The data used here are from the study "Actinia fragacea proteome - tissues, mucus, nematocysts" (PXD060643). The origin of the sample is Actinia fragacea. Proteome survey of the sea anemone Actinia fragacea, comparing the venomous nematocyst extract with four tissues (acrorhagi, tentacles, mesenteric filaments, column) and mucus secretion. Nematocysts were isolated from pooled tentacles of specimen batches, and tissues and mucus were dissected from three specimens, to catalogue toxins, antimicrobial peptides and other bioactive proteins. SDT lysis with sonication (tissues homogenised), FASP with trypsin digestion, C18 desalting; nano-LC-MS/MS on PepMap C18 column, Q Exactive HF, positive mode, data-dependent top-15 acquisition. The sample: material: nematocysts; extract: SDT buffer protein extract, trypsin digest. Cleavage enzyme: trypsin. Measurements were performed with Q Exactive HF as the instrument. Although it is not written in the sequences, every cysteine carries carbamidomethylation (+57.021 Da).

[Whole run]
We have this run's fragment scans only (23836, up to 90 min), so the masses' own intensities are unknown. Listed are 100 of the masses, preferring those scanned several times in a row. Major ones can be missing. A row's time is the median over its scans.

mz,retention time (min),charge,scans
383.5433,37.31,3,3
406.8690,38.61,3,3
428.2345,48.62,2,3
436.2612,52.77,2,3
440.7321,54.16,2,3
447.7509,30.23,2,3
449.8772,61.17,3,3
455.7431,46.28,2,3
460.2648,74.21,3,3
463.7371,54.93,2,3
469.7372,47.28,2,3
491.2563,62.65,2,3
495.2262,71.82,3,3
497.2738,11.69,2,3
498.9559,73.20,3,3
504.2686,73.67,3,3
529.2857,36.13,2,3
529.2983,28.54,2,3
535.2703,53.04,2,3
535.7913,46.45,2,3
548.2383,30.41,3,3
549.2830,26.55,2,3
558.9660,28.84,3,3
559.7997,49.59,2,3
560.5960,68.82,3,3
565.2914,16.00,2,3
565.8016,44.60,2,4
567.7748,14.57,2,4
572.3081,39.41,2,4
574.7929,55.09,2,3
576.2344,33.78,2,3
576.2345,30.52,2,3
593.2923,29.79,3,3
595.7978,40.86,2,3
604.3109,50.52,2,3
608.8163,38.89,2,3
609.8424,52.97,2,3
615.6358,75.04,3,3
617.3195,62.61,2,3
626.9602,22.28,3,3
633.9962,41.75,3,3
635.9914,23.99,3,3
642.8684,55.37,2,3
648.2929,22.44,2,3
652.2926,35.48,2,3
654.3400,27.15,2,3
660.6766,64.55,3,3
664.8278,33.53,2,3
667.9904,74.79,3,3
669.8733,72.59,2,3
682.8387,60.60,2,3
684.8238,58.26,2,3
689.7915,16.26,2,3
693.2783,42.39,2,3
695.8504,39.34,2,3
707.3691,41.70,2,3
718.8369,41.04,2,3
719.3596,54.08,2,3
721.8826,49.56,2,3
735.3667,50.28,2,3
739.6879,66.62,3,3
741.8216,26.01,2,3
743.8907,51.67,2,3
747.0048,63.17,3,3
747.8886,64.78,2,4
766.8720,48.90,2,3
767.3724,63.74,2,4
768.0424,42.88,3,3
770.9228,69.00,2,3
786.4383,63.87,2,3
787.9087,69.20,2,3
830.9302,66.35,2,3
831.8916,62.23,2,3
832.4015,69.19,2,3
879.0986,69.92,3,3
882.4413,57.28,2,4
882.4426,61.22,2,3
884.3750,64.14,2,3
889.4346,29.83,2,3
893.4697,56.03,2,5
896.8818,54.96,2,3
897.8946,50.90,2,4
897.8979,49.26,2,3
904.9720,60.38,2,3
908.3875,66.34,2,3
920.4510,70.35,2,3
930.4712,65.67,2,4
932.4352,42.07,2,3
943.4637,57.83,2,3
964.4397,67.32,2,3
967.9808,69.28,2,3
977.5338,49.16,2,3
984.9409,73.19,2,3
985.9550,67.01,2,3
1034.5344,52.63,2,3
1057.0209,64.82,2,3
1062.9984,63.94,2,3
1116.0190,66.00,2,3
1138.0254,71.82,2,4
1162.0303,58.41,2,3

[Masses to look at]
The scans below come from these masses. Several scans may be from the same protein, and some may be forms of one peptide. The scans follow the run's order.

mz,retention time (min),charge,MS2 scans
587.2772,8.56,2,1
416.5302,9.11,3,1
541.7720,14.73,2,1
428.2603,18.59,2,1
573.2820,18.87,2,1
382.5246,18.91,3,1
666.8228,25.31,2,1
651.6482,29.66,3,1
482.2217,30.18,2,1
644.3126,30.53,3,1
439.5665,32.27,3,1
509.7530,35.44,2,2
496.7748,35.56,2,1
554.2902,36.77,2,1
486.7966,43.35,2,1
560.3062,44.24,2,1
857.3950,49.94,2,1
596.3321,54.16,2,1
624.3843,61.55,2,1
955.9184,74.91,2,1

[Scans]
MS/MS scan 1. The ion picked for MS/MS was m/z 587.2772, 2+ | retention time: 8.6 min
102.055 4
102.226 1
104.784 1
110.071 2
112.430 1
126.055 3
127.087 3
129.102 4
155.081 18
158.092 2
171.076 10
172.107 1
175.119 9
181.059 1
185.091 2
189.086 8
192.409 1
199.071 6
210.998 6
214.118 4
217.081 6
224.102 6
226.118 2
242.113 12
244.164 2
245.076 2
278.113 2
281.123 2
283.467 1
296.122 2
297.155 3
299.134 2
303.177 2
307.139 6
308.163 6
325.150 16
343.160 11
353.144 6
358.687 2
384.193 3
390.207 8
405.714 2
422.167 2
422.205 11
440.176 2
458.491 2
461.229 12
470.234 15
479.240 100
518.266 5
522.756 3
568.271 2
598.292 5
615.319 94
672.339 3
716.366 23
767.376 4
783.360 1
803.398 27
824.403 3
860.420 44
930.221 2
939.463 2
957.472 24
Putative peptide: ESPGSTPQSQR - 99%
Source protein: Tight junction protein ZO-1-like isoform X1 (LOC116307187, A0A6P8J083, Actinia tenebrosa)
Fragment matches:
102.055 4 a(1)
102.226 1 none
104.784 1 none
110.071 2 none
112.430 1 none
126.055 3 none
127.087 3 int PG-CO
129.102 4 none
155.081 18 int PG
158.092 2 y(1)-NH3
171.076 10 none
172.107 1 none
175.119 9 y(1)
181.059 1 none
185.091 2 int SP
189.086 8 a(2)
192.409 1 none
199.071 6 b(2)-H2O
210.998 6 none
214.118 4 none
217.081 6 b(2)
224.102 6 int SPG-H2O
226.118 2 int PQ
242.113 12 int SPG
244.164 2 none
245.076 2 none
278.113 2 none
281.123 2 none
283.467 1 none
296.122 2 b(3)-H2O
297.155 3 none
299.134 2 none
303.177 2 y(2)
307.139 6 none
308.163 6 y(5)++
325.150 16 none
343.160 11 int PGST
353.144 6 b(4)-H2O
358.687 2 y(6)++
384.193 3 none
390.207 8 y(3)
405.714 2 none
422.167 2 none
422.205 11 none
440.176 2 b(5)-H2O
458.491 2 none
461.229 12 none
470.234 15 y(9)-H2O++
479.240 100 y(9)++
518.266 5 y(4)
522.756 3 y(10)++
568.271 2 int PGSTPQ
598.292 5 y(5)-NH3
615.319 94 y(5)
672.339 3 none
716.366 23 y(6)
767.376 4 none
783.360 1 none
803.398 27 y(7)
824.403 3 none
860.420 44 y(8)
930.221 2 none
939.463 2 y(9)-H2O
957.472 24 y(9)

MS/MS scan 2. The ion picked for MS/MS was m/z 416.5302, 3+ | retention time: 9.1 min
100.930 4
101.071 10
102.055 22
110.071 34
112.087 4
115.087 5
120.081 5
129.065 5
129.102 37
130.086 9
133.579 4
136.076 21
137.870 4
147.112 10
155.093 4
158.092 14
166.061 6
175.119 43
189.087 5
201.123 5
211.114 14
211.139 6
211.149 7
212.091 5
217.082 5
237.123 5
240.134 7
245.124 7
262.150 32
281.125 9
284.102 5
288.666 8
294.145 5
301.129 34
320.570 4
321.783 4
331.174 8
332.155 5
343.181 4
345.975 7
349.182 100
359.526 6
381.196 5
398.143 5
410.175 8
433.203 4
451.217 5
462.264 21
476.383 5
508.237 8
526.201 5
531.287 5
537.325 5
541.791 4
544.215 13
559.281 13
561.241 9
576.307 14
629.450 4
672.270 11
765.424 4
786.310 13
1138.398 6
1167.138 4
Putative peptide: YHNEQNLSSR - 99%
Source protein: Tight junction protein ZO-1-like isoform X1 (LOC116307187, A0A6P8J083, Actinia tenebrosa)
Fragment matches:
100.930 4 none
101.071 10 imm. Q
102.055 22 imm. E
110.071 34 imm. H
112.087 4 imm. R-NH3
115.087 5 none
120.081 5 none
129.065 5 none
129.102 37 none
130.086 9 none
133.579 4 none
136.076 21 imm. Y
137.870 4 none
147.112 10 none
155.093 4 none
158.092 14 y(1)-NH3
166.061 6 none
175.119 43 y(1)
189.087 5 none
201.123 5 int LS
211.114 14 none
211.139 6 none
211.149 7 none
212.091 5 none
217.082 5 none
237.123 5 none
240.134 7 none
245.124 7 y(2)-NH3
262.150 32 y(2)
281.125 9 none
284.102 5 none
288.666 8 none
294.145 5 none
301.129 34 b(2)
320.570 4 none
321.783 4 none
331.174 8 y(3)-H2O
332.155 5 y(3)-NH3
343.181 4 none
345.975 7 none
349.182 100 y(3)
359.526 6 none
381.196 5 none
398.143 5 b(3)-NH3
410.175 8 none
433.203 4 none
451.217 5 none
462.264 21 y(4)
476.383 5 none
508.237 8 none
526.201 5 b(4)-H2O
531.287 5 none
537.325 5 none
541.791 4 none
544.215 13 b(4)
559.281 13 y(5)-NH3
561.241 9 none
576.307 14 y(5)
629.450 4 none
672.270 11 b(5)
765.424 4 none
786.310 13 b(6)
1138.398 6 none
1167.138 4 none

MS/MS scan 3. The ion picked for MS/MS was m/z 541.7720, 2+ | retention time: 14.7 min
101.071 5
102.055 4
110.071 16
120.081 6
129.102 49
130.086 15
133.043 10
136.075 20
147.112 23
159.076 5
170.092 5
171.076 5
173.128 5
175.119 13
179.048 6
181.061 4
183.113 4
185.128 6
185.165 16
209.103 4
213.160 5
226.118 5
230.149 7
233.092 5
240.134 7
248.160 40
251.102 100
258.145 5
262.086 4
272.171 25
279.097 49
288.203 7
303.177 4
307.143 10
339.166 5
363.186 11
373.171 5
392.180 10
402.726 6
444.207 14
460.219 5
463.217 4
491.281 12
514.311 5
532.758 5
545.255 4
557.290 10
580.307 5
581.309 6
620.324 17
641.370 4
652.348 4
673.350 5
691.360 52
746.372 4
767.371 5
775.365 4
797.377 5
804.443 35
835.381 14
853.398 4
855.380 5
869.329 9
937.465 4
Putative peptide: DYLAEKDTK - 99%
Source protein: Tight junction protein ZO-1-like isoform X1 (LOC116307187, A0A6P8J083, Actinia tenebrosa)
Fragment matches:
101.071 5 none
102.055 4 imm. E
110.071 16 none
120.081 6 none
129.102 49 y(1)-H2O
130.086 15 y(1)-NH3
133.043 10 none
136.075 20 imm. Y
147.112 23 y(1)
159.076 5 none
170.092 5 none
171.076 5 none
173.128 5 none
175.119 13 none
179.048 6 none
181.061 4 none
183.113 4 none
185.128 6 int LA
185.165 16 none
209.103 4 none
213.160 5 none
226.118 5 none
230.149 7 y(2)-H2O
233.092 5 none
240.134 7 int EK-H2O
248.160 40 y(2)
251.102 100 a(2)
258.145 5 int EK
262.086 4 none
272.171 25 none
279.097 49 b(2)
288.203 7 none
303.177 4 none
307.143 10 none
339.166 5 none
363.186 11 y(3)
373.171 5 int EKD
392.180 10 b(3)
402.726 6 y(7)++
444.207 14 int AEKD
460.219 5 none
463.217 4 b(4)
491.281 12 y(4)
514.311 5 none
532.758 5 none
545.255 4 none
557.290 10 none
580.307 5 none
581.309 6 none
620.324 17 y(5)
641.370 4 none
652.348 4 none
673.350 5 y(6)-H2O
691.360 52 y(6)
746.372 4 none
767.371 5 none
775.365 4 none
797.377 5 none
804.443 35 y(7)
835.381 14 b(7)
853.398 4 none
855.380 5 none
869.329 9 none
937.465 4 none

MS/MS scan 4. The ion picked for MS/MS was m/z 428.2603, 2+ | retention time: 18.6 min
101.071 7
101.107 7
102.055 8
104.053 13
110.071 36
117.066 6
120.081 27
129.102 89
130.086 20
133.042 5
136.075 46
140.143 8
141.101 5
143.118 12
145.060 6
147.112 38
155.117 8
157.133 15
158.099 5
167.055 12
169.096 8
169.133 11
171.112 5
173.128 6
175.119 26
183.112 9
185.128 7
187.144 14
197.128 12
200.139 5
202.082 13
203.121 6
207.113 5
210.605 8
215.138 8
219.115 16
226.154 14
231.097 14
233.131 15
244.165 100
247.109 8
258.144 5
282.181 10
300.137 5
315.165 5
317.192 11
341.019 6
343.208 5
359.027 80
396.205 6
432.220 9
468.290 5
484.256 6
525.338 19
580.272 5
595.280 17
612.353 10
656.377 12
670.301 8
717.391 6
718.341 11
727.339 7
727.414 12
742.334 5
Putative peptide: KAMPALPK - 99%
Source protein: Tight junction protein ZO-1-like isoform X1 (LOC116307187, A0A6P8J083, Actinia tenebrosa)
Fragment matches:
101.071 7 none
101.107 7 a(1)
102.055 8 none
104.053 13 imm. M
110.071 36 none
117.066 6 none
120.081 27 none
129.102 89 y(1)-H2O
130.086 20 y(1)-NH3
133.042 5 none
136.075 46 none
140.143 8 none
141.101 5 none
143.118 12 none
145.060 6 none
147.112 38 y(1)
155.117 8 none
157.133 15 none
158.099 5 none
167.055 12 none
169.096 8 none
169.133 11 none
171.112 5 none
173.128 6 none
175.119 26 none
183.112 9 b(2)-NH3
185.128 7 none
187.144 14 none
197.128 12 none
200.139 5 b(2)
202.082 13 none
203.121 6 none
207.113 5 none
210.605 8 none
215.138 8 none
219.115 16 none
226.154 14 y(2)-H2O
231.097 14 none
233.131 15 none
244.165 100 y(2)
247.109 8 none
258.144 5 none
282.181 10 int PAL
300.137 5 int AMP
315.165 5 none
317.192 11 none
341.019 6 none
343.208 5 none
359.027 80 none
396.205 6 none
432.220 9 none
468.290 5 none
484.256 6 none
525.338 19 y(5)
580.272 5 none
595.280 17 none
612.353 10 b(6)
656.377 12 y(6)
670.301 8 none
717.391 6 none
718.341 11 none
727.339 7 none
727.414 12 y(7)
742.334 5 none

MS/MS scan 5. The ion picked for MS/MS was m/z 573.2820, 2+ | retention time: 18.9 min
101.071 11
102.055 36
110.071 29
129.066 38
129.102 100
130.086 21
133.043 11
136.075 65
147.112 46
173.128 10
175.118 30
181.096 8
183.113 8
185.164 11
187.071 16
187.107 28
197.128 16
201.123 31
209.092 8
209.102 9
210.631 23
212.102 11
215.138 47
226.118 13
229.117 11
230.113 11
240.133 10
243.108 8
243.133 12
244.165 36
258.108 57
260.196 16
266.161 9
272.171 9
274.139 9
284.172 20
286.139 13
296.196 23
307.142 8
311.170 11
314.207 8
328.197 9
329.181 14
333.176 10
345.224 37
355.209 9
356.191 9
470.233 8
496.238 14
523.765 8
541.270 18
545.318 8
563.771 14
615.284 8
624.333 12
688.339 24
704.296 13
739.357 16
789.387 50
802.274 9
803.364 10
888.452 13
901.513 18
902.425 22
Putative peptide: AGEVTFADAHK - 99%
Source protein: Serine/arginine-rich splicing factor 5-like (LOC116291321, A0A6P8HF34, Actinia tenebrosa)
Fragment matches:
101.071 11 a(2)
102.055 36 imm. E
110.071 29 imm. H
129.066 38 b(2)
129.102 100 y(1)-H2O
130.086 21 y(1)-NH3
133.043 11 none
136.075 65 none
147.112 46 y(1)
173.128 10 none
175.118 30 none
181.096 8 none
183.113 8 none
185.164 11 none
187.071 16 none
187.107 28 none
197.128 16 none
201.123 31 none
209.092 8 none
209.102 9 none
210.631 23 none
212.102 11 none
215.138 47 none
226.118 13 none
229.117 11 none
230.113 11 a(3)
240.133 10 none
243.108 8 none
243.133 12 none
244.165 36 none
258.108 57 b(3)
260.196 16 none
266.161 9 y(2)-H2O
272.171 9 none
274.139 9 none
284.172 20 y(2)
286.139 13 int GEV
296.196 23 none
307.142 8 none
311.170 11 none
314.207 8 none
328.197 9 none
329.181 14 none
333.176 10 none
345.224 37 none
355.209 9 y(3)
356.191 9 none
470.233 8 y(4)
496.238 14 none
523.765 8 none
541.270 18 y(5)
545.318 8 none
563.771 14 none
615.284 8 none
624.333 12 none
688.339 24 y(6)
704.296 13 none
739.357 16 none
789.387 50 y(7)
802.274 9 none
803.364 10 none
888.452 13 y(8)
901.513 18 none
902.425 22 none

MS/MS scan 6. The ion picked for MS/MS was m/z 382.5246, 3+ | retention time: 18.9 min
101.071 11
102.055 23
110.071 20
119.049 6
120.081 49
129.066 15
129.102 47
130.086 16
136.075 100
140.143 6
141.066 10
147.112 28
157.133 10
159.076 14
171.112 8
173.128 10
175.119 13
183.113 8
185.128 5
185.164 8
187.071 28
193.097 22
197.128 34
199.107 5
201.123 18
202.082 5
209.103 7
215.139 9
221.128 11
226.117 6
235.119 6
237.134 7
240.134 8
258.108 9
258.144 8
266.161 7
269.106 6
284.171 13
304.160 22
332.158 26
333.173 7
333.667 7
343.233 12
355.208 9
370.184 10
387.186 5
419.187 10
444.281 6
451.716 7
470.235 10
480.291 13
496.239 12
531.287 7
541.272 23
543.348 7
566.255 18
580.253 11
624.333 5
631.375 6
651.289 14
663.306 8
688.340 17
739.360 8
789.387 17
Same neutral mass as scan 5, in a different charge state and at about the same time. Recurring here: that scan's b(3), y(1), y(2), y(3), y(4), y(5), y(6) and y(7).
Putative peptide: AGEVTFADAHK - 99%
Source protein: Serine/arginine-rich splicing factor 5-like (LOC116291321, A0A6P8HF34, Actinia tenebrosa)
Fragment matches:
101.071 11 a(2)
102.055 23 imm. E
110.071 20 imm. H
119.049 6 none
120.081 49 imm. F
129.066 15 b(2)
129.102 47 y(1)-H2O
130.086 16 y(1)-NH3
136.075 100 none
140.143 6 none
141.066 10 none
147.112 28 y(1)
157.133 10 none
159.076 14 none
171.112 8 none
173.128 10 none
175.119 13 none
183.113 8 none
185.128 5 none
185.164 8 none
187.071 28 none
193.097 22 none
197.128 34 none
199.107 5 none
201.123 18 none
202.082 5 none
209.103 7 none
215.139 9 none
221.128 11 none
226.117 6 none
235.119 6 none
237.134 7 none
240.134 8 none
258.108 9 b(3)
258.144 8 none
266.161 7 y(2)-H2O
269.106 6 none
284.171 13 y(2)
304.160 22 none
332.158 26 none
333.173 7 none
333.667 7 none
343.233 12 none
355.208 9 y(3)
370.184 10 none
387.186 5 int GEVT
419.187 10 none
444.281 6 none
451.716 7 none
470.235 10 y(4)
480.291 13 none
496.239 12 none
531.287 7 none
541.272 23 y(5)
543.348 7 none
566.255 18 none
580.253 11 none
624.333 5 none
631.375 6 none
651.289 14 none
663.306 8 none
688.340 17 y(6)
739.360 8 none
789.387 17 y(7)

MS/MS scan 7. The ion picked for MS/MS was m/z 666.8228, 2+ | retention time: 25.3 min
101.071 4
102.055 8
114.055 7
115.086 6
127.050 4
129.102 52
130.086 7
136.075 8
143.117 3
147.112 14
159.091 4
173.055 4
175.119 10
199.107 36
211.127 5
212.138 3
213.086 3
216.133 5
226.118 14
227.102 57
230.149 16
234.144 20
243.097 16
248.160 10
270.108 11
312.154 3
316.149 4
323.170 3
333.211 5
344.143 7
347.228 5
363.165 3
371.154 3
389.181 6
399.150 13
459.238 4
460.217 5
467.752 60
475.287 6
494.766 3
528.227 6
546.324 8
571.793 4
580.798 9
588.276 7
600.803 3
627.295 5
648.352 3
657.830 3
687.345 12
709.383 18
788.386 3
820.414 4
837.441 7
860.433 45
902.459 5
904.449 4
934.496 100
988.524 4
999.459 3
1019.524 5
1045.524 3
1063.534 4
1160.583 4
Putative peptide: GDPEPQYAQVTK - 99%
Source protein: Tight junction protein ZO-1-like isoform X1 (LOC116307187, A0A6P8J083, Actinia tenebrosa)
Fragment matches:
101.071 4 imm. Q
102.055 8 imm. E
114.055 7 none
115.086 6 none
127.050 4 none
129.102 52 y(1)-H2O
130.086 7 y(1)-NH3
136.075 8 imm. Y
143.117 3 none
147.112 14 y(1)
159.091 4 none
173.055 4 b(2)
175.119 10 none
199.107 36 int PE-CO
211.127 5 none
212.138 3 none
213.086 3 int DP
216.133 5 none
226.118 14 int PQ
227.102 57 int PE
230.149 16 y(2)-H2O
234.144 20 none
243.097 16 none
248.160 10 y(2)
270.108 11 b(3)
312.154 3 none
316.149 4 none
323.170 3 none
333.211 5 none
344.143 7 none
347.228 5 y(3)
363.165 3 int QYA
371.154 3 a(4)
389.181 6 int PQY
399.150 13 b(4)
459.238 4 y(8)-NH3++
460.217 5 int PQYA
467.752 60 y(8)++
475.287 6 y(4)
494.766 3 none
528.227 6 none
546.324 8 y(5)
571.793 4 y(10)-H2O++
580.798 9 y(10)++
588.276 7 int PQYAQ
600.803 3 none
627.295 5 none
648.352 3 none
657.830 3 none
687.345 12 int PQYAQV
709.383 18 y(6)
788.386 3 none
820.414 4 y(7)-NH3
837.441 7 y(7)
860.433 45 none
902.459 5 none
904.449 4 none
934.496 100 y(8)
988.524 4 none
999.459 3 none
1019.524 5 none
1045.524 3 y(9)-H2O
1063.534 4 y(9)
1160.583 4 y(10)

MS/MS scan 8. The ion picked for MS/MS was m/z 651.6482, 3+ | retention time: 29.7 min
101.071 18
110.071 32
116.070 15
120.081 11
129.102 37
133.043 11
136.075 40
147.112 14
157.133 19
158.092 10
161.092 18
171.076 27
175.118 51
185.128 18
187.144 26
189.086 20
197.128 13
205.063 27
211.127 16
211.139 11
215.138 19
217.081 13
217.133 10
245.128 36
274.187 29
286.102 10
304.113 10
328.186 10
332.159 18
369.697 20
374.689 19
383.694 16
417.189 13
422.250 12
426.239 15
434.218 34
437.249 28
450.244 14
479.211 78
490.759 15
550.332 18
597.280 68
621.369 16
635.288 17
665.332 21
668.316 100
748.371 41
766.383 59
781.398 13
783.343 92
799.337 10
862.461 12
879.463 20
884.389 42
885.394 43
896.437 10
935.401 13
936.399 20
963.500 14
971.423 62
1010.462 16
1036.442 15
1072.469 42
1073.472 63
Putative peptide: unknown
Part of the spectrum fits: LAQHSQTLTSTDAYCVR [z=3] - y(1) 175.12, b(2) 185.13, y(2) 274.19, y(3) 434.22, b(4) 450.24, y(4) 597.28, b(6) 665.33, y(5) 668.32, b(7) 766.38, y(6) 783.34, b(8) 879.46, y(7) 884.39, y(8) 971.42, y(9) 1072.47

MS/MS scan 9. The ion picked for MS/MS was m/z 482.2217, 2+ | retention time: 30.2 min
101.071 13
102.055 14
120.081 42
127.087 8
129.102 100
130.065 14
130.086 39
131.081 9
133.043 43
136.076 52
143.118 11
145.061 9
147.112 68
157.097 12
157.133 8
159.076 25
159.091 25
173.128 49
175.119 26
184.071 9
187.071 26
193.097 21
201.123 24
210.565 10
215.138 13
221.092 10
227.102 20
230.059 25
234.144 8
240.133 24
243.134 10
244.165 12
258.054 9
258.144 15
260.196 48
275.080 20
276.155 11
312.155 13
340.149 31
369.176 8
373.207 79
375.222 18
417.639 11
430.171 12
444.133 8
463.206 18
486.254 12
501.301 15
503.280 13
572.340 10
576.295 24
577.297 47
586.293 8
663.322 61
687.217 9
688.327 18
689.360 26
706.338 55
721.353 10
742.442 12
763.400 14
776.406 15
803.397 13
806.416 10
Putative peptide: CNWQDLK - 99%
Source protein: Serine/arginine-rich splicing factor 5-like (LOC116291321, A0A6P8HF34, Actinia tenebrosa)
Fragment matches:
101.071 13 imm. Q
102.055 14 none
120.081 42 none
127.087 8 none
129.102 100 y(1)-H2O
130.065 14 none
130.086 39 y(1)-NH3
131.081 9 none
133.043 43 a(1)
136.076 52 none
143.118 11 none
145.061 9 none
147.112 68 y(1)
157.097 12 none
157.133 8 none
159.076 25 none
159.091 25 imm. W
173.128 49 none
175.119 26 none
184.071 9 none
187.071 26 none
193.097 21 none
201.123 24 none
210.565 10 none
215.138 13 none
221.092 10 none
227.102 20 none
230.059 25 none
234.144 8 none
240.133 24 none
243.134 10 none
244.165 12 none
258.054 9 b(2)-NH3
258.144 15 none
260.196 48 y(2)
275.080 20 b(2)
276.155 11 none
312.155 13 none
340.149 31 none
369.176 8 none
373.207 79 none
375.222 18 y(3)
417.639 11 none
430.171 12 int WQD
444.133 8 b(3)-NH3
463.206 18 none
486.254 12 y(4)-NH3
501.301 15 none
503.280 13 y(4)
572.340 10 none
576.295 24 none
577.297 47 none
586.293 8 none
663.322 61 none
687.217 9 b(5)-NH3
688.327 18 none
689.360 26 y(5)
706.338 55 none
721.353 10 none
742.442 12 none
763.400 14 none
776.406 15 none
803.397 13 y(6)
806.416 10 none
Likely also present: GSIEGFPEK [z=2] - b(2) 145.06, b(3) 258.14, y(2) 276.16, y(3) 373.21, y(5) 577.30, b(7) 688.33, y(6) 706.34

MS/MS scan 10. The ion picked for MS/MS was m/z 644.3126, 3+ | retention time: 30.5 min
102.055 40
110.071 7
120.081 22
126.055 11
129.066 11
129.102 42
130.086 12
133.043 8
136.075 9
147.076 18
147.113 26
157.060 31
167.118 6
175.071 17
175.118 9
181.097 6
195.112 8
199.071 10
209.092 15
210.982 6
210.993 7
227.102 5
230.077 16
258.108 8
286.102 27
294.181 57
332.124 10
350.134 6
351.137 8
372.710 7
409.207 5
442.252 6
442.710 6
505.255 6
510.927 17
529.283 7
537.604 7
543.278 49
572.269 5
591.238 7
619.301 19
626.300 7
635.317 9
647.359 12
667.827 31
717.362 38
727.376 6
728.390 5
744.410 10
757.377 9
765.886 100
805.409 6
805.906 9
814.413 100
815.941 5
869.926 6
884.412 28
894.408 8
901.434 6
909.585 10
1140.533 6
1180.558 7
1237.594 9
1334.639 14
Putative peptide: SSEPPPRPAQPTNYDFK - 99%
Source protein: Tight junction protein ZO-1-like isoform X1 (LOC116307187, A0A6P8J083, Actinia tenebrosa)
Fragment matches:
102.055 40 imm. E
110.071 7 none
120.081 22 imm. F
126.055 11 none
129.066 11 none
129.102 42 y(1)-H2O
130.086 12 y(1)-NH3
133.043 8 none
136.075 9 imm. Y
147.076 18 a(2)
147.113 26 y(1)
157.060 31 b(2)-H2O
167.118 6 int PP-CO
175.071 17 b(2)
175.118 9 none
181.097 6 none
195.112 8 int PP
199.071 10 none
209.092 15 int EP-H2O
210.982 6 none
210.993 7 none
227.102 5 int EP
230.077 16 none
258.108 8 none
286.102 27 b(3)-H2O
294.181 57 y(2)
332.124 10 none
350.134 6 none
351.137 8 none
372.710 7 none
409.207 5 y(3)
442.252 6 none
442.710 6 y(7)++
505.255 6 none
510.927 17 none
529.283 7 none
537.604 7 none
543.278 49 y(14)+++
572.269 5 y(4)
591.238 7 int PTNYD
619.301 19 none
626.300 7 none
635.317 9 none
647.359 12 int PPRPAQ
667.827 31 none
717.362 38 y(12)++
727.376 6 none
728.390 5 none
744.410 10 none
757.377 9 y(13)-NH3++
765.886 100 y(13)++
805.409 6 y(14)-H2O++
805.906 9 y(14)-NH3++
814.413 100 y(14)++
815.941 5 none
869.926 6 y(15)-H2O++
884.412 28 y(7)
894.408 8 none
901.434 6 none
909.585 10 none
1140.533 6 none
1180.558 7 y(10)
1237.594 9 none
1334.639 14 none

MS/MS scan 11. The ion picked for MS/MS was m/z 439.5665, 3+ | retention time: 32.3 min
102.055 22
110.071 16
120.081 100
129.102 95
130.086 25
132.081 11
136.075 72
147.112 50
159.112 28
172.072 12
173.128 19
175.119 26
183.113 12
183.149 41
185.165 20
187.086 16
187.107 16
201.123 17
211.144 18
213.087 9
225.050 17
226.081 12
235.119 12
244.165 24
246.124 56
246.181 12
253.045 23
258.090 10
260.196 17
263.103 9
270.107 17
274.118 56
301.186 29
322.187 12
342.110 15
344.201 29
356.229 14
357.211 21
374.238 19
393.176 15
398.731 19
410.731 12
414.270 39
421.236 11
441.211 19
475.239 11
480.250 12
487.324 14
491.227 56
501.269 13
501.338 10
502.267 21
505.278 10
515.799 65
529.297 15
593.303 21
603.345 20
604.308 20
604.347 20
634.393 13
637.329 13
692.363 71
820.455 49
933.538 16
Putative peptide: NGDPIKYDLGPK - 99%
Source protein: Serine hydroxymethyltransferase (LOC116294984, A0A6P8HQA2, Actinia tenebrosa)
Fragment matches:
102.055 22 none
110.071 16 none
120.081 100 none
129.102 95 y(1)-H2O
130.086 25 y(1)-NH3
132.081 11 none
136.075 72 imm. Y
147.112 50 y(1)
159.112 28 none
172.072 12 b(2)
173.128 19 none
175.119 26 none
183.113 12 none
183.149 41 none
185.165 20 none
187.086 16 none
187.107 16 none
201.123 17 none
211.144 18 none
213.087 9 none
225.050 17 none
226.081 12 none
235.119 12 none
244.165 24 y(2)
246.124 56 none
246.181 12 none
253.045 23 none
258.090 10 none
260.196 17 none
263.103 9 none
270.107 17 int GDP
274.118 56 none
301.186 29 y(3)
322.187 12 none
342.110 15 none
344.201 29 y(9)+++
356.229 14 none
357.211 21 none
374.238 19 none
393.176 15 none
398.731 19 none
410.731 12 y(7)++
414.270 39 y(4)
421.236 11 none
441.211 19 none
475.239 11 none
480.250 12 none
487.324 14 none
491.227 56 none
501.269 13 none
501.338 10 none
502.267 21 none
505.278 10 none
515.799 65 y(9)++
529.297 15 y(5)
593.303 21 none
603.345 20 none
604.308 20 none
604.347 20 none
634.393 13 none
637.329 13 none
692.363 71 y(6)
820.455 49 y(7)
933.538 16 y(8)

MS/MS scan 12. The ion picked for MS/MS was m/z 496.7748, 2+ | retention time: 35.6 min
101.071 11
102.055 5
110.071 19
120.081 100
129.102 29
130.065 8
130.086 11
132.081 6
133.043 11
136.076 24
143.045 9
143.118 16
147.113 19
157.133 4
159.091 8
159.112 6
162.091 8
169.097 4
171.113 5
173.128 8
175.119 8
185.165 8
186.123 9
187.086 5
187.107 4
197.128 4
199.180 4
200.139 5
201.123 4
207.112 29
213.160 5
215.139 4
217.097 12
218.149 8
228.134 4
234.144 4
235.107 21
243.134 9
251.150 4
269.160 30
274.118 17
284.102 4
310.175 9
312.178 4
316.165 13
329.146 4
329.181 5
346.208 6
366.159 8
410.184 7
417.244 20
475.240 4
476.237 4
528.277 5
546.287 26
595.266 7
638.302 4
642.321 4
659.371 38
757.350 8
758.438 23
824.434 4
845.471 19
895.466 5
Putative peptide: FSVLEAQAK - 99%
Source protein: tRNA wybutosine-synthesizing protein 5-like (LOC116302340, A0A6P8IL35, Actinia tenebrosa)
Fragment matches:
101.071 11 imm. Q
102.055 5 imm. E
110.071 19 none
120.081 100 imm. F
129.102 29 y(1)-H2O
130.065 8 none
130.086 11 y(1)-NH3
132.081 6 none
133.043 11 none
136.076 24 none
143.045 9 none
143.118 16 none
147.113 19 y(1)
157.133 4 none
159.091 8 none
159.112 6 int SV-CO
162.091 8 none
169.097 4 int SV-H2O
171.113 5 none
173.128 8 none
175.119 8 none
185.165 8 int VL-CO
186.123 9 none
187.086 5 none
187.107 4 int SV
197.128 4 none
199.180 4 none
200.139 5 y(2)-H2O
201.123 4 y(2)-NH3
207.112 29 a(2)
213.160 5 int VL
215.139 4 int LE-CO
217.097 12 b(2)-H2O
218.149 8 y(2)
228.134 4 none
234.144 4 none
235.107 21 b(2)
243.134 9 int LE
251.150 4 none
269.160 30 none
274.118 17 none
284.102 4 none
310.175 9 none
312.178 4 none
316.165 13 b(3)-H2O
329.146 4 int EAQ
329.181 5 y(3)-NH3
346.208 6 y(3)
366.159 8 none
410.184 7 none
417.244 20 y(4)
475.240 4 none
476.237 4 none
528.277 5 y(5)-H2O
546.287 26 y(5)
595.266 7 none
638.302 4 none
642.321 4 none
659.371 38 y(6)
757.350 8 none
758.438 23 y(7)
824.434 4 none
845.471 19 y(8)
895.466 5 none

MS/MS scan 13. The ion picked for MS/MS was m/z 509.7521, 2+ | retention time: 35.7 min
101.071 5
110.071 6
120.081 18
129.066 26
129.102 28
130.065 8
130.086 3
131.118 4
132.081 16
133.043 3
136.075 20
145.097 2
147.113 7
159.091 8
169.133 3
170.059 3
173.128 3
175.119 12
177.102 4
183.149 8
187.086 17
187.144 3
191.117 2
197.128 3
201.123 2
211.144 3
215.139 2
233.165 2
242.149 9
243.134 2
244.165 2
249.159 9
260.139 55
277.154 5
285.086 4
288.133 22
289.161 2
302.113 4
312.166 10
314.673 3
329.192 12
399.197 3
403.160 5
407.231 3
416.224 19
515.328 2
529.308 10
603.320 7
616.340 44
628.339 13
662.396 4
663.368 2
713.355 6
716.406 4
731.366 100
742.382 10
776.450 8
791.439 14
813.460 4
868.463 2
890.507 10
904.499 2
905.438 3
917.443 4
Putative peptide: TWDSLSPGR - 99%
Source protein: Tight junction protein ZO-1-like isoform X1 (LOC116307187, A0A6P8J083, Actinia tenebrosa)
Fragment matches:
101.071 5 none
110.071 6 none
120.081 18 none
129.066 26 none
129.102 28 none
130.065 8 none
130.086 3 none
131.118 4 none
132.081 16 none
133.043 3 none
136.075 20 none
145.097 2 none
147.113 7 none
159.091 8 imm. W
169.133 3 none
170.059 3 none
173.128 3 int SL-CO
175.119 12 y(1)
177.102 4 none
183.149 8 none
187.086 17 none
187.144 3 none
191.117 2 none
197.128 3 none
201.123 2 int SL
211.144 3 none
215.139 2 none
233.165 2 none
242.149 9 none
243.134 2 none
244.165 2 none
249.159 9 none
260.139 55 a(2)
277.154 5 none
285.086 4 none
288.133 22 b(2)
289.161 2 none
302.113 4 int WD
312.166 10 y(3)-NH3
314.673 3 none
329.192 12 y(3)
399.197 3 y(4)-NH3
403.160 5 b(3)
407.231 3 none
416.224 19 y(4)
515.328 2 none
529.308 10 y(5)
603.320 7 none
616.340 44 y(6)
628.339 13 none
662.396 4 none
663.368 2 none
713.355 6 y(7)-H2O
716.406 4 none
731.366 100 y(7)
742.382 10 none
776.450 8 none
791.439 14 none
813.460 4 none
868.463 2 none
890.507 10 none
904.499 2 none
905.438 3 none
917.443 4 y(8)

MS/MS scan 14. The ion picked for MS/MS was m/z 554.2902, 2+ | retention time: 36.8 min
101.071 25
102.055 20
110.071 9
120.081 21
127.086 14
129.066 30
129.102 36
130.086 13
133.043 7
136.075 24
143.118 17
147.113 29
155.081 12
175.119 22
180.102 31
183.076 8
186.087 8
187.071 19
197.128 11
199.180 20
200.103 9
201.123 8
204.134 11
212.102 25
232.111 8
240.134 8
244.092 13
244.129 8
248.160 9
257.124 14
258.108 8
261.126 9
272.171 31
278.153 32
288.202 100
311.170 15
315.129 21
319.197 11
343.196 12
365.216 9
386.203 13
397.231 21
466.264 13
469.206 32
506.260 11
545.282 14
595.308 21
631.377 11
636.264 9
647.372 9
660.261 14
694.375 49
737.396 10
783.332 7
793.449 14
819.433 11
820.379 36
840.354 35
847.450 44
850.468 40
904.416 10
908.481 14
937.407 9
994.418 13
Putative peptide: AGEGVVEFATK - 99%
Source protein: Serine/arginine-rich splicing factor 5-like (LOC116291321, A0A6P8HF34, Actinia tenebrosa)
Fragment matches:
101.071 25 a(2)
102.055 20 imm. E
110.071 9 none
120.081 21 imm. F
127.086 14 none
129.066 30 b(2)
129.102 36 y(1)-H2O
130.086 13 y(1)-NH3
133.043 7 none
136.075 24 none
143.118 17 none
147.113 29 y(1)
155.081 12 none
175.119 22 none
180.102 31 none
183.076 8 none
186.087 8 none
187.071 19 none
197.128 11 none
199.180 20 none
200.103 9 none
201.123 8 none
204.134 11 none
212.102 25 none
232.111 8 none
240.134 8 none
244.092 13 int GEG
244.129 8 none
248.160 9 y(2)
257.124 14 none
258.108 8 b(3)
261.126 9 none
272.171 31 none
278.153 32 none
288.202 100 none
311.170 15 none
315.129 21 b(4)
319.197 11 y(3)
343.196 12 none
365.216 9 none
386.203 13 none
397.231 21 none
466.264 13 y(4)
469.206 32 none
506.260 11 none
545.282 14 p-H2O++
595.308 21 y(5)
631.377 11 none
636.264 9 none
647.372 9 none
660.261 14 none
694.375 49 y(6)
737.396 10 none
783.332 7 none
793.449 14 y(7)
819.433 11 none
820.379 36 none
840.354 35 none
847.450 44 none
850.468 40 y(8)
904.416 10 none
908.481 14 none
937.407 9 none
994.418 13 none

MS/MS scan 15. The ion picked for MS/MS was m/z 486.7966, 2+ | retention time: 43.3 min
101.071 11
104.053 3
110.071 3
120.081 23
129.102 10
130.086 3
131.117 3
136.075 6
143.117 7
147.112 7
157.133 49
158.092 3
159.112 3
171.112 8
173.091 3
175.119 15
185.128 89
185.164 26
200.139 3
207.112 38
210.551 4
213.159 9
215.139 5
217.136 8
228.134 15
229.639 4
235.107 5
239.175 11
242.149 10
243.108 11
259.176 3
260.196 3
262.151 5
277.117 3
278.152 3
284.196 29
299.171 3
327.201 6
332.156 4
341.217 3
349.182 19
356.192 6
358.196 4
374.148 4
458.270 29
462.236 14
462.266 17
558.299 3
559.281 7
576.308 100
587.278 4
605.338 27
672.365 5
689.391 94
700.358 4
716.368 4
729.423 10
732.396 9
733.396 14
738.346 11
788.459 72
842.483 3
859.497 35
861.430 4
Putative peptide: LAVINLSSR - 99%
Source protein: Serine/arginine-rich splicing factor 5-like (LOC116291321, A0A6P8HF34, Actinia tenebrosa)
Fragment matches:
101.071 11 none
104.053 3 none
110.071 3 none
120.081 23 none
129.102 10 none
130.086 3 none
131.117 3 none
136.075 6 none
143.117 7 int AV-CO
147.112 7 none
157.133 49 a(2)
158.092 3 y(1)-NH3
159.112 3 none
171.112 8 int AV
173.091 3 none
175.119 15 y(1)
185.128 89 b(2)
185.164 26 int VI-CO
200.139 3 int IN-CO
207.112 38 none
210.551 4 none
213.159 9 int VI
215.139 5 none
217.136 8 none
228.134 15 int IN
229.639 4 none
235.107 5 none
239.175 11 none
242.149 10 none
243.108 11 none
259.176 3 none
260.196 3 none
262.151 5 y(2)
277.117 3 none
278.152 3 none
284.196 29 b(3)
299.171 3 none
327.201 6 int VIN
332.156 4 y(3)-NH3
341.217 3 int INL
349.182 19 y(3)
356.192 6 none
358.196 4 none
374.148 4 none
458.270 29 none
462.236 14 none
462.266 17 y(4)
558.299 3 y(5)-H2O
559.281 7 y(5)-NH3
576.308 100 y(5)
587.278 4 none
605.338 27 none
672.365 5 y(6)-NH3
689.391 94 y(6)
700.358 4 none
716.368 4 none
729.423 10 none
732.396 9 none
733.396 14 none
738.346 11 none
788.459 72 y(7)
842.483 3 none
859.497 35 y(8)
861.430 4 none
Likely also present: AGLQFPVSR [z=2] - b(3) 242.15, y(4) 458.27, y(5) 605.34, y(6) 733.40

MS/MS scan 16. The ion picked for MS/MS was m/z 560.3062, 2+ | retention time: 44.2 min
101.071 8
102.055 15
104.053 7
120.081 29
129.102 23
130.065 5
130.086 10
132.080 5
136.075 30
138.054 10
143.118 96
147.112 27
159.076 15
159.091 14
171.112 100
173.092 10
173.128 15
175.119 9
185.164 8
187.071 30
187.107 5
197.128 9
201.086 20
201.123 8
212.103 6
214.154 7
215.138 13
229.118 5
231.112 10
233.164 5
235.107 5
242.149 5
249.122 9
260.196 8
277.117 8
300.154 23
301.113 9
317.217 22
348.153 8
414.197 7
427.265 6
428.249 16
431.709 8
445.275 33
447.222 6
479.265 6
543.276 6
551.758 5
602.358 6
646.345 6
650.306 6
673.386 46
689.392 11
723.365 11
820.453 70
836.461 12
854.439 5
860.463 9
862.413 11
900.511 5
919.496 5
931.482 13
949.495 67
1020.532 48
Putative peptide: not identified

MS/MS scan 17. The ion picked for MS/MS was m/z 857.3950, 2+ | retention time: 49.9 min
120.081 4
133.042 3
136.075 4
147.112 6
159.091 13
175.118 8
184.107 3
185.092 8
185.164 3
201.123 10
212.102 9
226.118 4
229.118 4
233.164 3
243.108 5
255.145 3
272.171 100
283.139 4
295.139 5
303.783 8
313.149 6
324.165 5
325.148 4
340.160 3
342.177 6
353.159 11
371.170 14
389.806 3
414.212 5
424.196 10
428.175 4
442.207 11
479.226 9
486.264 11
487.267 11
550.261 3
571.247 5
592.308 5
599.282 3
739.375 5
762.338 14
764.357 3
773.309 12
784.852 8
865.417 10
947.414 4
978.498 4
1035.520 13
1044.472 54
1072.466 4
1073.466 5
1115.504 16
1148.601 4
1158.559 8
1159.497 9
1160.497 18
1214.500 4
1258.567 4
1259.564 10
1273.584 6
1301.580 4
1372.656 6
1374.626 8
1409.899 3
Putative peptide: EVPSWAPGQPDYDPR - 99%
Source protein: Uncharacterized protein LOC116308474 (LOC116308474, A0A6P8J515, Actinia tenebrosa)
Fragment matches:
120.081 4 none
133.042 3 none
136.075 4 imm. Y
147.112 6 none
159.091 13 imm. W
175.118 8 y(1)
184.107 3 none
185.092 8 int PS
185.164 3 none
201.123 10 a(2)
212.102 9 none
226.118 4 int QP
229.118 4 b(2)
233.164 3 none
243.108 5 none
255.145 3 y(2)-NH3
272.171 100 y(2)
283.139 4 int PGQ
295.139 5 none
303.783 8 none
313.149 6 none
324.165 5 none
325.148 4 none
340.160 3 none
342.177 6 none
353.159 11 int PSW-H2O
371.170 14 int PSW
389.806 3 none
414.212 5 none
424.196 10 none
428.175 4 none
442.207 11 int PSWA
479.226 9 none
486.264 11 none
487.267 11 none
550.261 3 y(4)
571.247 5 none
592.308 5 none
599.282 3 b(5)
739.375 5 none
762.338 14 y(6)
764.357 3 none
773.309 12 none
784.852 8 none
865.417 10 none
947.414 4 y(8)
978.498 4 none
1035.520 13 none
1044.472 54 y(9)
1072.466 4 none
1073.466 5 none
1115.504 16 y(10)
1148.601 4 none
1158.559 8 none
1159.497 9 none
1160.497 18 none
1214.500 4 none
1258.567 4 none
1259.564 10 none
1273.584 6 none
1301.580 4 y(11)
1372.656 6 none
1374.626 8 none
1409.899 3 none

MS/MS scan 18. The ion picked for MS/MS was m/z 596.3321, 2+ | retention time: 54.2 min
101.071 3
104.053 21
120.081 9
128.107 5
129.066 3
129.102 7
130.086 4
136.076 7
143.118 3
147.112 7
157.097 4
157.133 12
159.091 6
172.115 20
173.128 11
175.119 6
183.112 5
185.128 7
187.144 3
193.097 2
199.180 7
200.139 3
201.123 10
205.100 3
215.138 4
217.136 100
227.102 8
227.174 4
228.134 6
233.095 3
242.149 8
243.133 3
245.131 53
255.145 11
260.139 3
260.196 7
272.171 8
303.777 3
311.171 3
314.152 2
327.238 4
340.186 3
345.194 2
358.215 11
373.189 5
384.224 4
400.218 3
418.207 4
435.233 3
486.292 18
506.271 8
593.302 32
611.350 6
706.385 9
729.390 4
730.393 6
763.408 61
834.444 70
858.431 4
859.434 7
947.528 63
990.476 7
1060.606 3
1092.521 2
Putative peptide: MIIAGISAYPR - 99%
Source protein: Serine hydroxymethyltransferase (LOC116294984, A0A6P8HQA2, Actinia tenebrosa)
Fragment matches:
101.071 3 int AG-CO
104.053 21 imm. M
120.081 9 none
128.107 5 none
129.066 3 int AG
129.102 7 none
130.086 4 none
136.076 7 imm. Y
143.118 3 none
147.112 7 none
157.097 4 none
157.133 12 int IA-CO
159.091 6 none
172.115 20 none
173.128 11 int IS-CO
175.119 6 y(1)
183.112 5 int IS-H2O
185.128 7 int IA
187.144 3 none
193.097 2 none
199.180 7 int II-CO
200.139 3 none
201.123 10 int IS
205.100 3 none
215.138 4 none
217.136 100 a(2)
227.102 8 none
227.174 4 int II
228.134 6 none
233.095 3 none
242.149 8 int IAG
243.133 3 none
245.131 53 b(2)
255.145 11 y(2)-NH3
260.139 3 none
260.196 7 none
272.171 8 y(2)
303.777 3 none
311.171 3 none
314.152 2 none
327.238 4 none
340.186 3 none
345.194 2 none
358.215 11 b(3)
373.189 5 none
384.224 4 none
400.218 3 none
418.207 4 y(3)-NH3
435.233 3 y(3)
486.292 18 none
506.271 8 y(4)
593.302 32 y(5)
611.350 6 none
706.385 9 y(6)
729.390 4 none
730.393 6 none
763.408 61 y(7)
834.444 70 y(8)
858.431 4 none
859.434 7 none
947.528 63 y(9)
990.476 7 none
1060.606 3 y(10)
1092.521 2 none

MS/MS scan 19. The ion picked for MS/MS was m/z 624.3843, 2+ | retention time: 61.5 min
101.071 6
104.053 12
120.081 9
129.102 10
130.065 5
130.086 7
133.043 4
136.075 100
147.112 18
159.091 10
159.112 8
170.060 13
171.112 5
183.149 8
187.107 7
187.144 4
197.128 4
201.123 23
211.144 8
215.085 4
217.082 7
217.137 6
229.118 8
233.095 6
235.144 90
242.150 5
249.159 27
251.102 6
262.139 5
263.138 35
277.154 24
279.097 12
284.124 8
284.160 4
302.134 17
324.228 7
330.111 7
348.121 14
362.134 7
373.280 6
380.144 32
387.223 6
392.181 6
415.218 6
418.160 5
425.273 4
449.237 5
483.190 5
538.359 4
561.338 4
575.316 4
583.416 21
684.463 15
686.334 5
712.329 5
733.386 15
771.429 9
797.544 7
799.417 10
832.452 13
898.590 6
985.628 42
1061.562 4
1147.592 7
Putative peptide: YVSTITPLLIK - 99%
Source protein: tRNA wybutosine-synthesizing protein 5-like (LOC116302340, A0A6P8IL35, Actinia tenebrosa)
Fragment matches:
101.071 6 none
104.053 12 none
120.081 9 none
129.102 10 y(1)-H2O
130.065 5 none
130.086 7 y(1)-NH3
133.043 4 none
136.075 100 imm. Y
147.112 18 y(1)
159.091 10 none
159.112 8 int VS-CO
170.060 13 none
171.112 5 none
183.149 8 int PL-CO
187.107 7 int VS
187.144 4 none
197.128 4 none
201.123 23 none
211.144 8 int PL
215.085 4 none
217.082 7 none
217.137 6 none
229.118 8 none
233.095 6 none
235.144 90 a(2)
242.150 5 none
249.159 27 none
251.102 6 none
262.139 5 none
263.138 35 b(2)
277.154 24 none
279.097 12 none
284.124 8 none
284.160 4 none
302.134 17 none
324.228 7 int PLL
330.111 7 none
348.121 14 none
362.134 7 none
373.280 6 y(3)
380.144 32 none
387.223 6 none
392.181 6 none
415.218 6 none
418.160 5 none
425.273 4 int ITPL
449.237 5 none
483.190 5 none
538.359 4 none
561.338 4 none
575.316 4 none
583.416 21 y(5)
684.463 15 y(6)
686.334 5 none
712.329 5 none
733.386 15 none
771.429 9 none
797.544 7 y(7)
799.417 10 none
832.452 13 none
898.590 6 y(8)
985.628 42 y(9)
1061.562 4 none
1147.592 7 none

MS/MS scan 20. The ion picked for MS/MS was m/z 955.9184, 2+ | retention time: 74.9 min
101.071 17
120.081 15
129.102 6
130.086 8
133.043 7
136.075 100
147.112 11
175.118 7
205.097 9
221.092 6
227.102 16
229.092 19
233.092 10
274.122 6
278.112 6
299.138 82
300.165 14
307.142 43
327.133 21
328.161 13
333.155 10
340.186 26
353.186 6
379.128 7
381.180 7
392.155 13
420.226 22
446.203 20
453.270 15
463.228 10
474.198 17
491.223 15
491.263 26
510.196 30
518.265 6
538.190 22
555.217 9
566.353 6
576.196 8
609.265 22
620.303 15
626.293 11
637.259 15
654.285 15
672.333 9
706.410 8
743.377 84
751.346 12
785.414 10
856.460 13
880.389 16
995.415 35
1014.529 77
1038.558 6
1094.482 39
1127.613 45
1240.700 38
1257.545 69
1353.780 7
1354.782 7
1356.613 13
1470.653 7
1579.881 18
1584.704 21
Putative peptide: YYGGNVYVDEMEALCK - 99%
Source protein: Serine hydroxymethyltransferase (LOC116294984, A0A6P8HQA2, Actinia tenebrosa)
Fragment matches:
101.071 17 none
120.081 15 none
129.102 6 y(1)-H2O
130.086 8 y(1)-NH3
133.043 7 imm. C(cam)
136.075 100 imm. Y
147.112 11 y(1)
175.118 7 none
205.097 9 none
221.092 6 int YG
227.102 16 none
229.092 19 int GGN
233.092 10 none
274.122 6 int LC
278.112 6 int YGG
299.138 82 a(2)
300.165 14 none
307.142 43 y(2)
327.133 21 b(2)
328.161 13 int GGNV
333.155 10 none
340.186 26 none
353.186 6 none
379.128 7 none
381.180 7 none
392.155 13 int YGGN
420.226 22 y(3)
446.203 20 none
453.270 15 none
463.228 10 none
474.198 17 int EALC
491.223 15 none
491.263 26 y(4)
510.196 30 none
518.265 6 none
538.190 22 b(5)-NH3
555.217 9 b(5)
566.353 6 none
576.196 8 none
609.265 22 none
620.303 15 y(5)
626.293 11 a(6)
637.259 15 b(6)-NH3
654.285 15 b(6)
672.333 9 none
706.410 8 none
743.377 84 none
751.346 12 y(6)
785.414 10 none
856.460 13 none
880.389 16 y(7)
995.415 35 y(8)
1014.529 77 none
1038.558 6 none
1094.482 39 y(9)
1127.613 45 none
1240.700 38 none
1257.545 69 y(10)
1353.780 7 none
1354.782 7 none
1356.613 13 y(11)
1470.653 7 y(12)
1579.881 18 none
1584.704 21 y(14)

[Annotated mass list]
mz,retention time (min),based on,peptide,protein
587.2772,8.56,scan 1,ESPGSTPQSQR,Tight junction protein ZO-1-like isoform X1 (A0A6P8J083)
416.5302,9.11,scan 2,YHNEQNLSSR,Tight junction protein ZO-1-like isoform X1 (A0A6P8J083)
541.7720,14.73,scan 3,DYLAEKDTK,Tight junction protein ZO-1-like isoform X1 (A0A6P8J083)
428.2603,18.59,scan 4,KAMPALPK,Tight junction protein ZO-1-like isoform X1 (A0A6P8J083)
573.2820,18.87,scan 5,AGEVTFADAHK,Serine/arginine-rich splicing factor 5-like (A0A6P8HF34)
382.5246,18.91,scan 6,AGEVTFADAHK,Serine/arginine-rich splicing factor 5-like (A0A6P8HF34)
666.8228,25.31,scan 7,GDPEPQYAQVTK,Tight junction protein ZO-1-like isoform X1 (A0A6P8J083)
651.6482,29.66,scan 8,unknown,-
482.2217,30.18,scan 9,CNWQDLK,Serine/arginine-rich splicing factor 5-like (A0A6P8HF34)
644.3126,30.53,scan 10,SSEPPPRPAQPTNYDFK,Tight junction protein ZO-1-like isoform X1 (A0A6P8J083)
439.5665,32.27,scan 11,NGDPIKYDLGPK,Serine hydroxymethyltransferase (A0A6P8HQA2)
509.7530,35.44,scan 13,TWDSLSPGR,Tight junction protein ZO-1-like isoform X1 (A0A6P8J083)
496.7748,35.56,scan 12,FSVLEAQAK,tRNA wybutosine-synthesizing protein 5-like (A0A6P8IL35)
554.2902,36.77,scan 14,AGEGVVEFATK,Serine/arginine-rich splicing factor 5-like (A0A6P8HF34)
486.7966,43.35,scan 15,LAVINLSSR,Serine/arginine-rich splicing factor 5-like (A0A6P8HF34)
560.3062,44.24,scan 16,unknown,-
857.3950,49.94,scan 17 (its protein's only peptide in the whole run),EVPSWAPGQPDYDPR,Uncharacterized protein LOC116308474 (A0A6P8J515) (rests on one peptide)
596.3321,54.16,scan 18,MIIAGISAYPR,Serine hydroxymethyltransferase (A0A6P8HQA2)
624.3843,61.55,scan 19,YVSTITPLLIK,tRNA wybutosine-synthesizing protein 5-like (A0A6P8IL35)
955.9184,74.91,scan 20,YYGGNVYVDEMEALCK,Serine hydroxymethyltransferase (A0A6P8HQA2)

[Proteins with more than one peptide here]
- Scans 1, 2, 3, 4, 7, 10 and 13: 7 peptides of Tight junction protein ZO-1-like isoform X1 (LOC116307187, A0A6P8J083, Actinia tenebrosa). These scans cover residues 101-110, 152-163, 315-322, 615-623, 628-638, 644-652 and 1480-1496 of its 1685 residues.
- Scans 5, 6, 9, 14 and 15: 4 peptides of Serine/arginine-rich splicing factor 5-like (LOC116291321, A0A6P8HF34, Actinia tenebrosa). These scans cover residues 112-127, 133-143 and 146-156 of its 324 residues.
- Scans 11, 18 and 20: 3 peptides of Serine hydroxymethyltransferase (LOC116294984, A0A6P8HQA2, Actinia tenebrosa). These scans cover residues 75-90, 190-200 and 272-283 of its 473 residues.
- Scans 12 and 19: 2 peptides of tRNA wybutosine-synthesizing protein 5-like (LOC116302340, A0A6P8IL35, Actinia tenebrosa). These scans cover residues 66-76 and 302-310 of its 436 residues.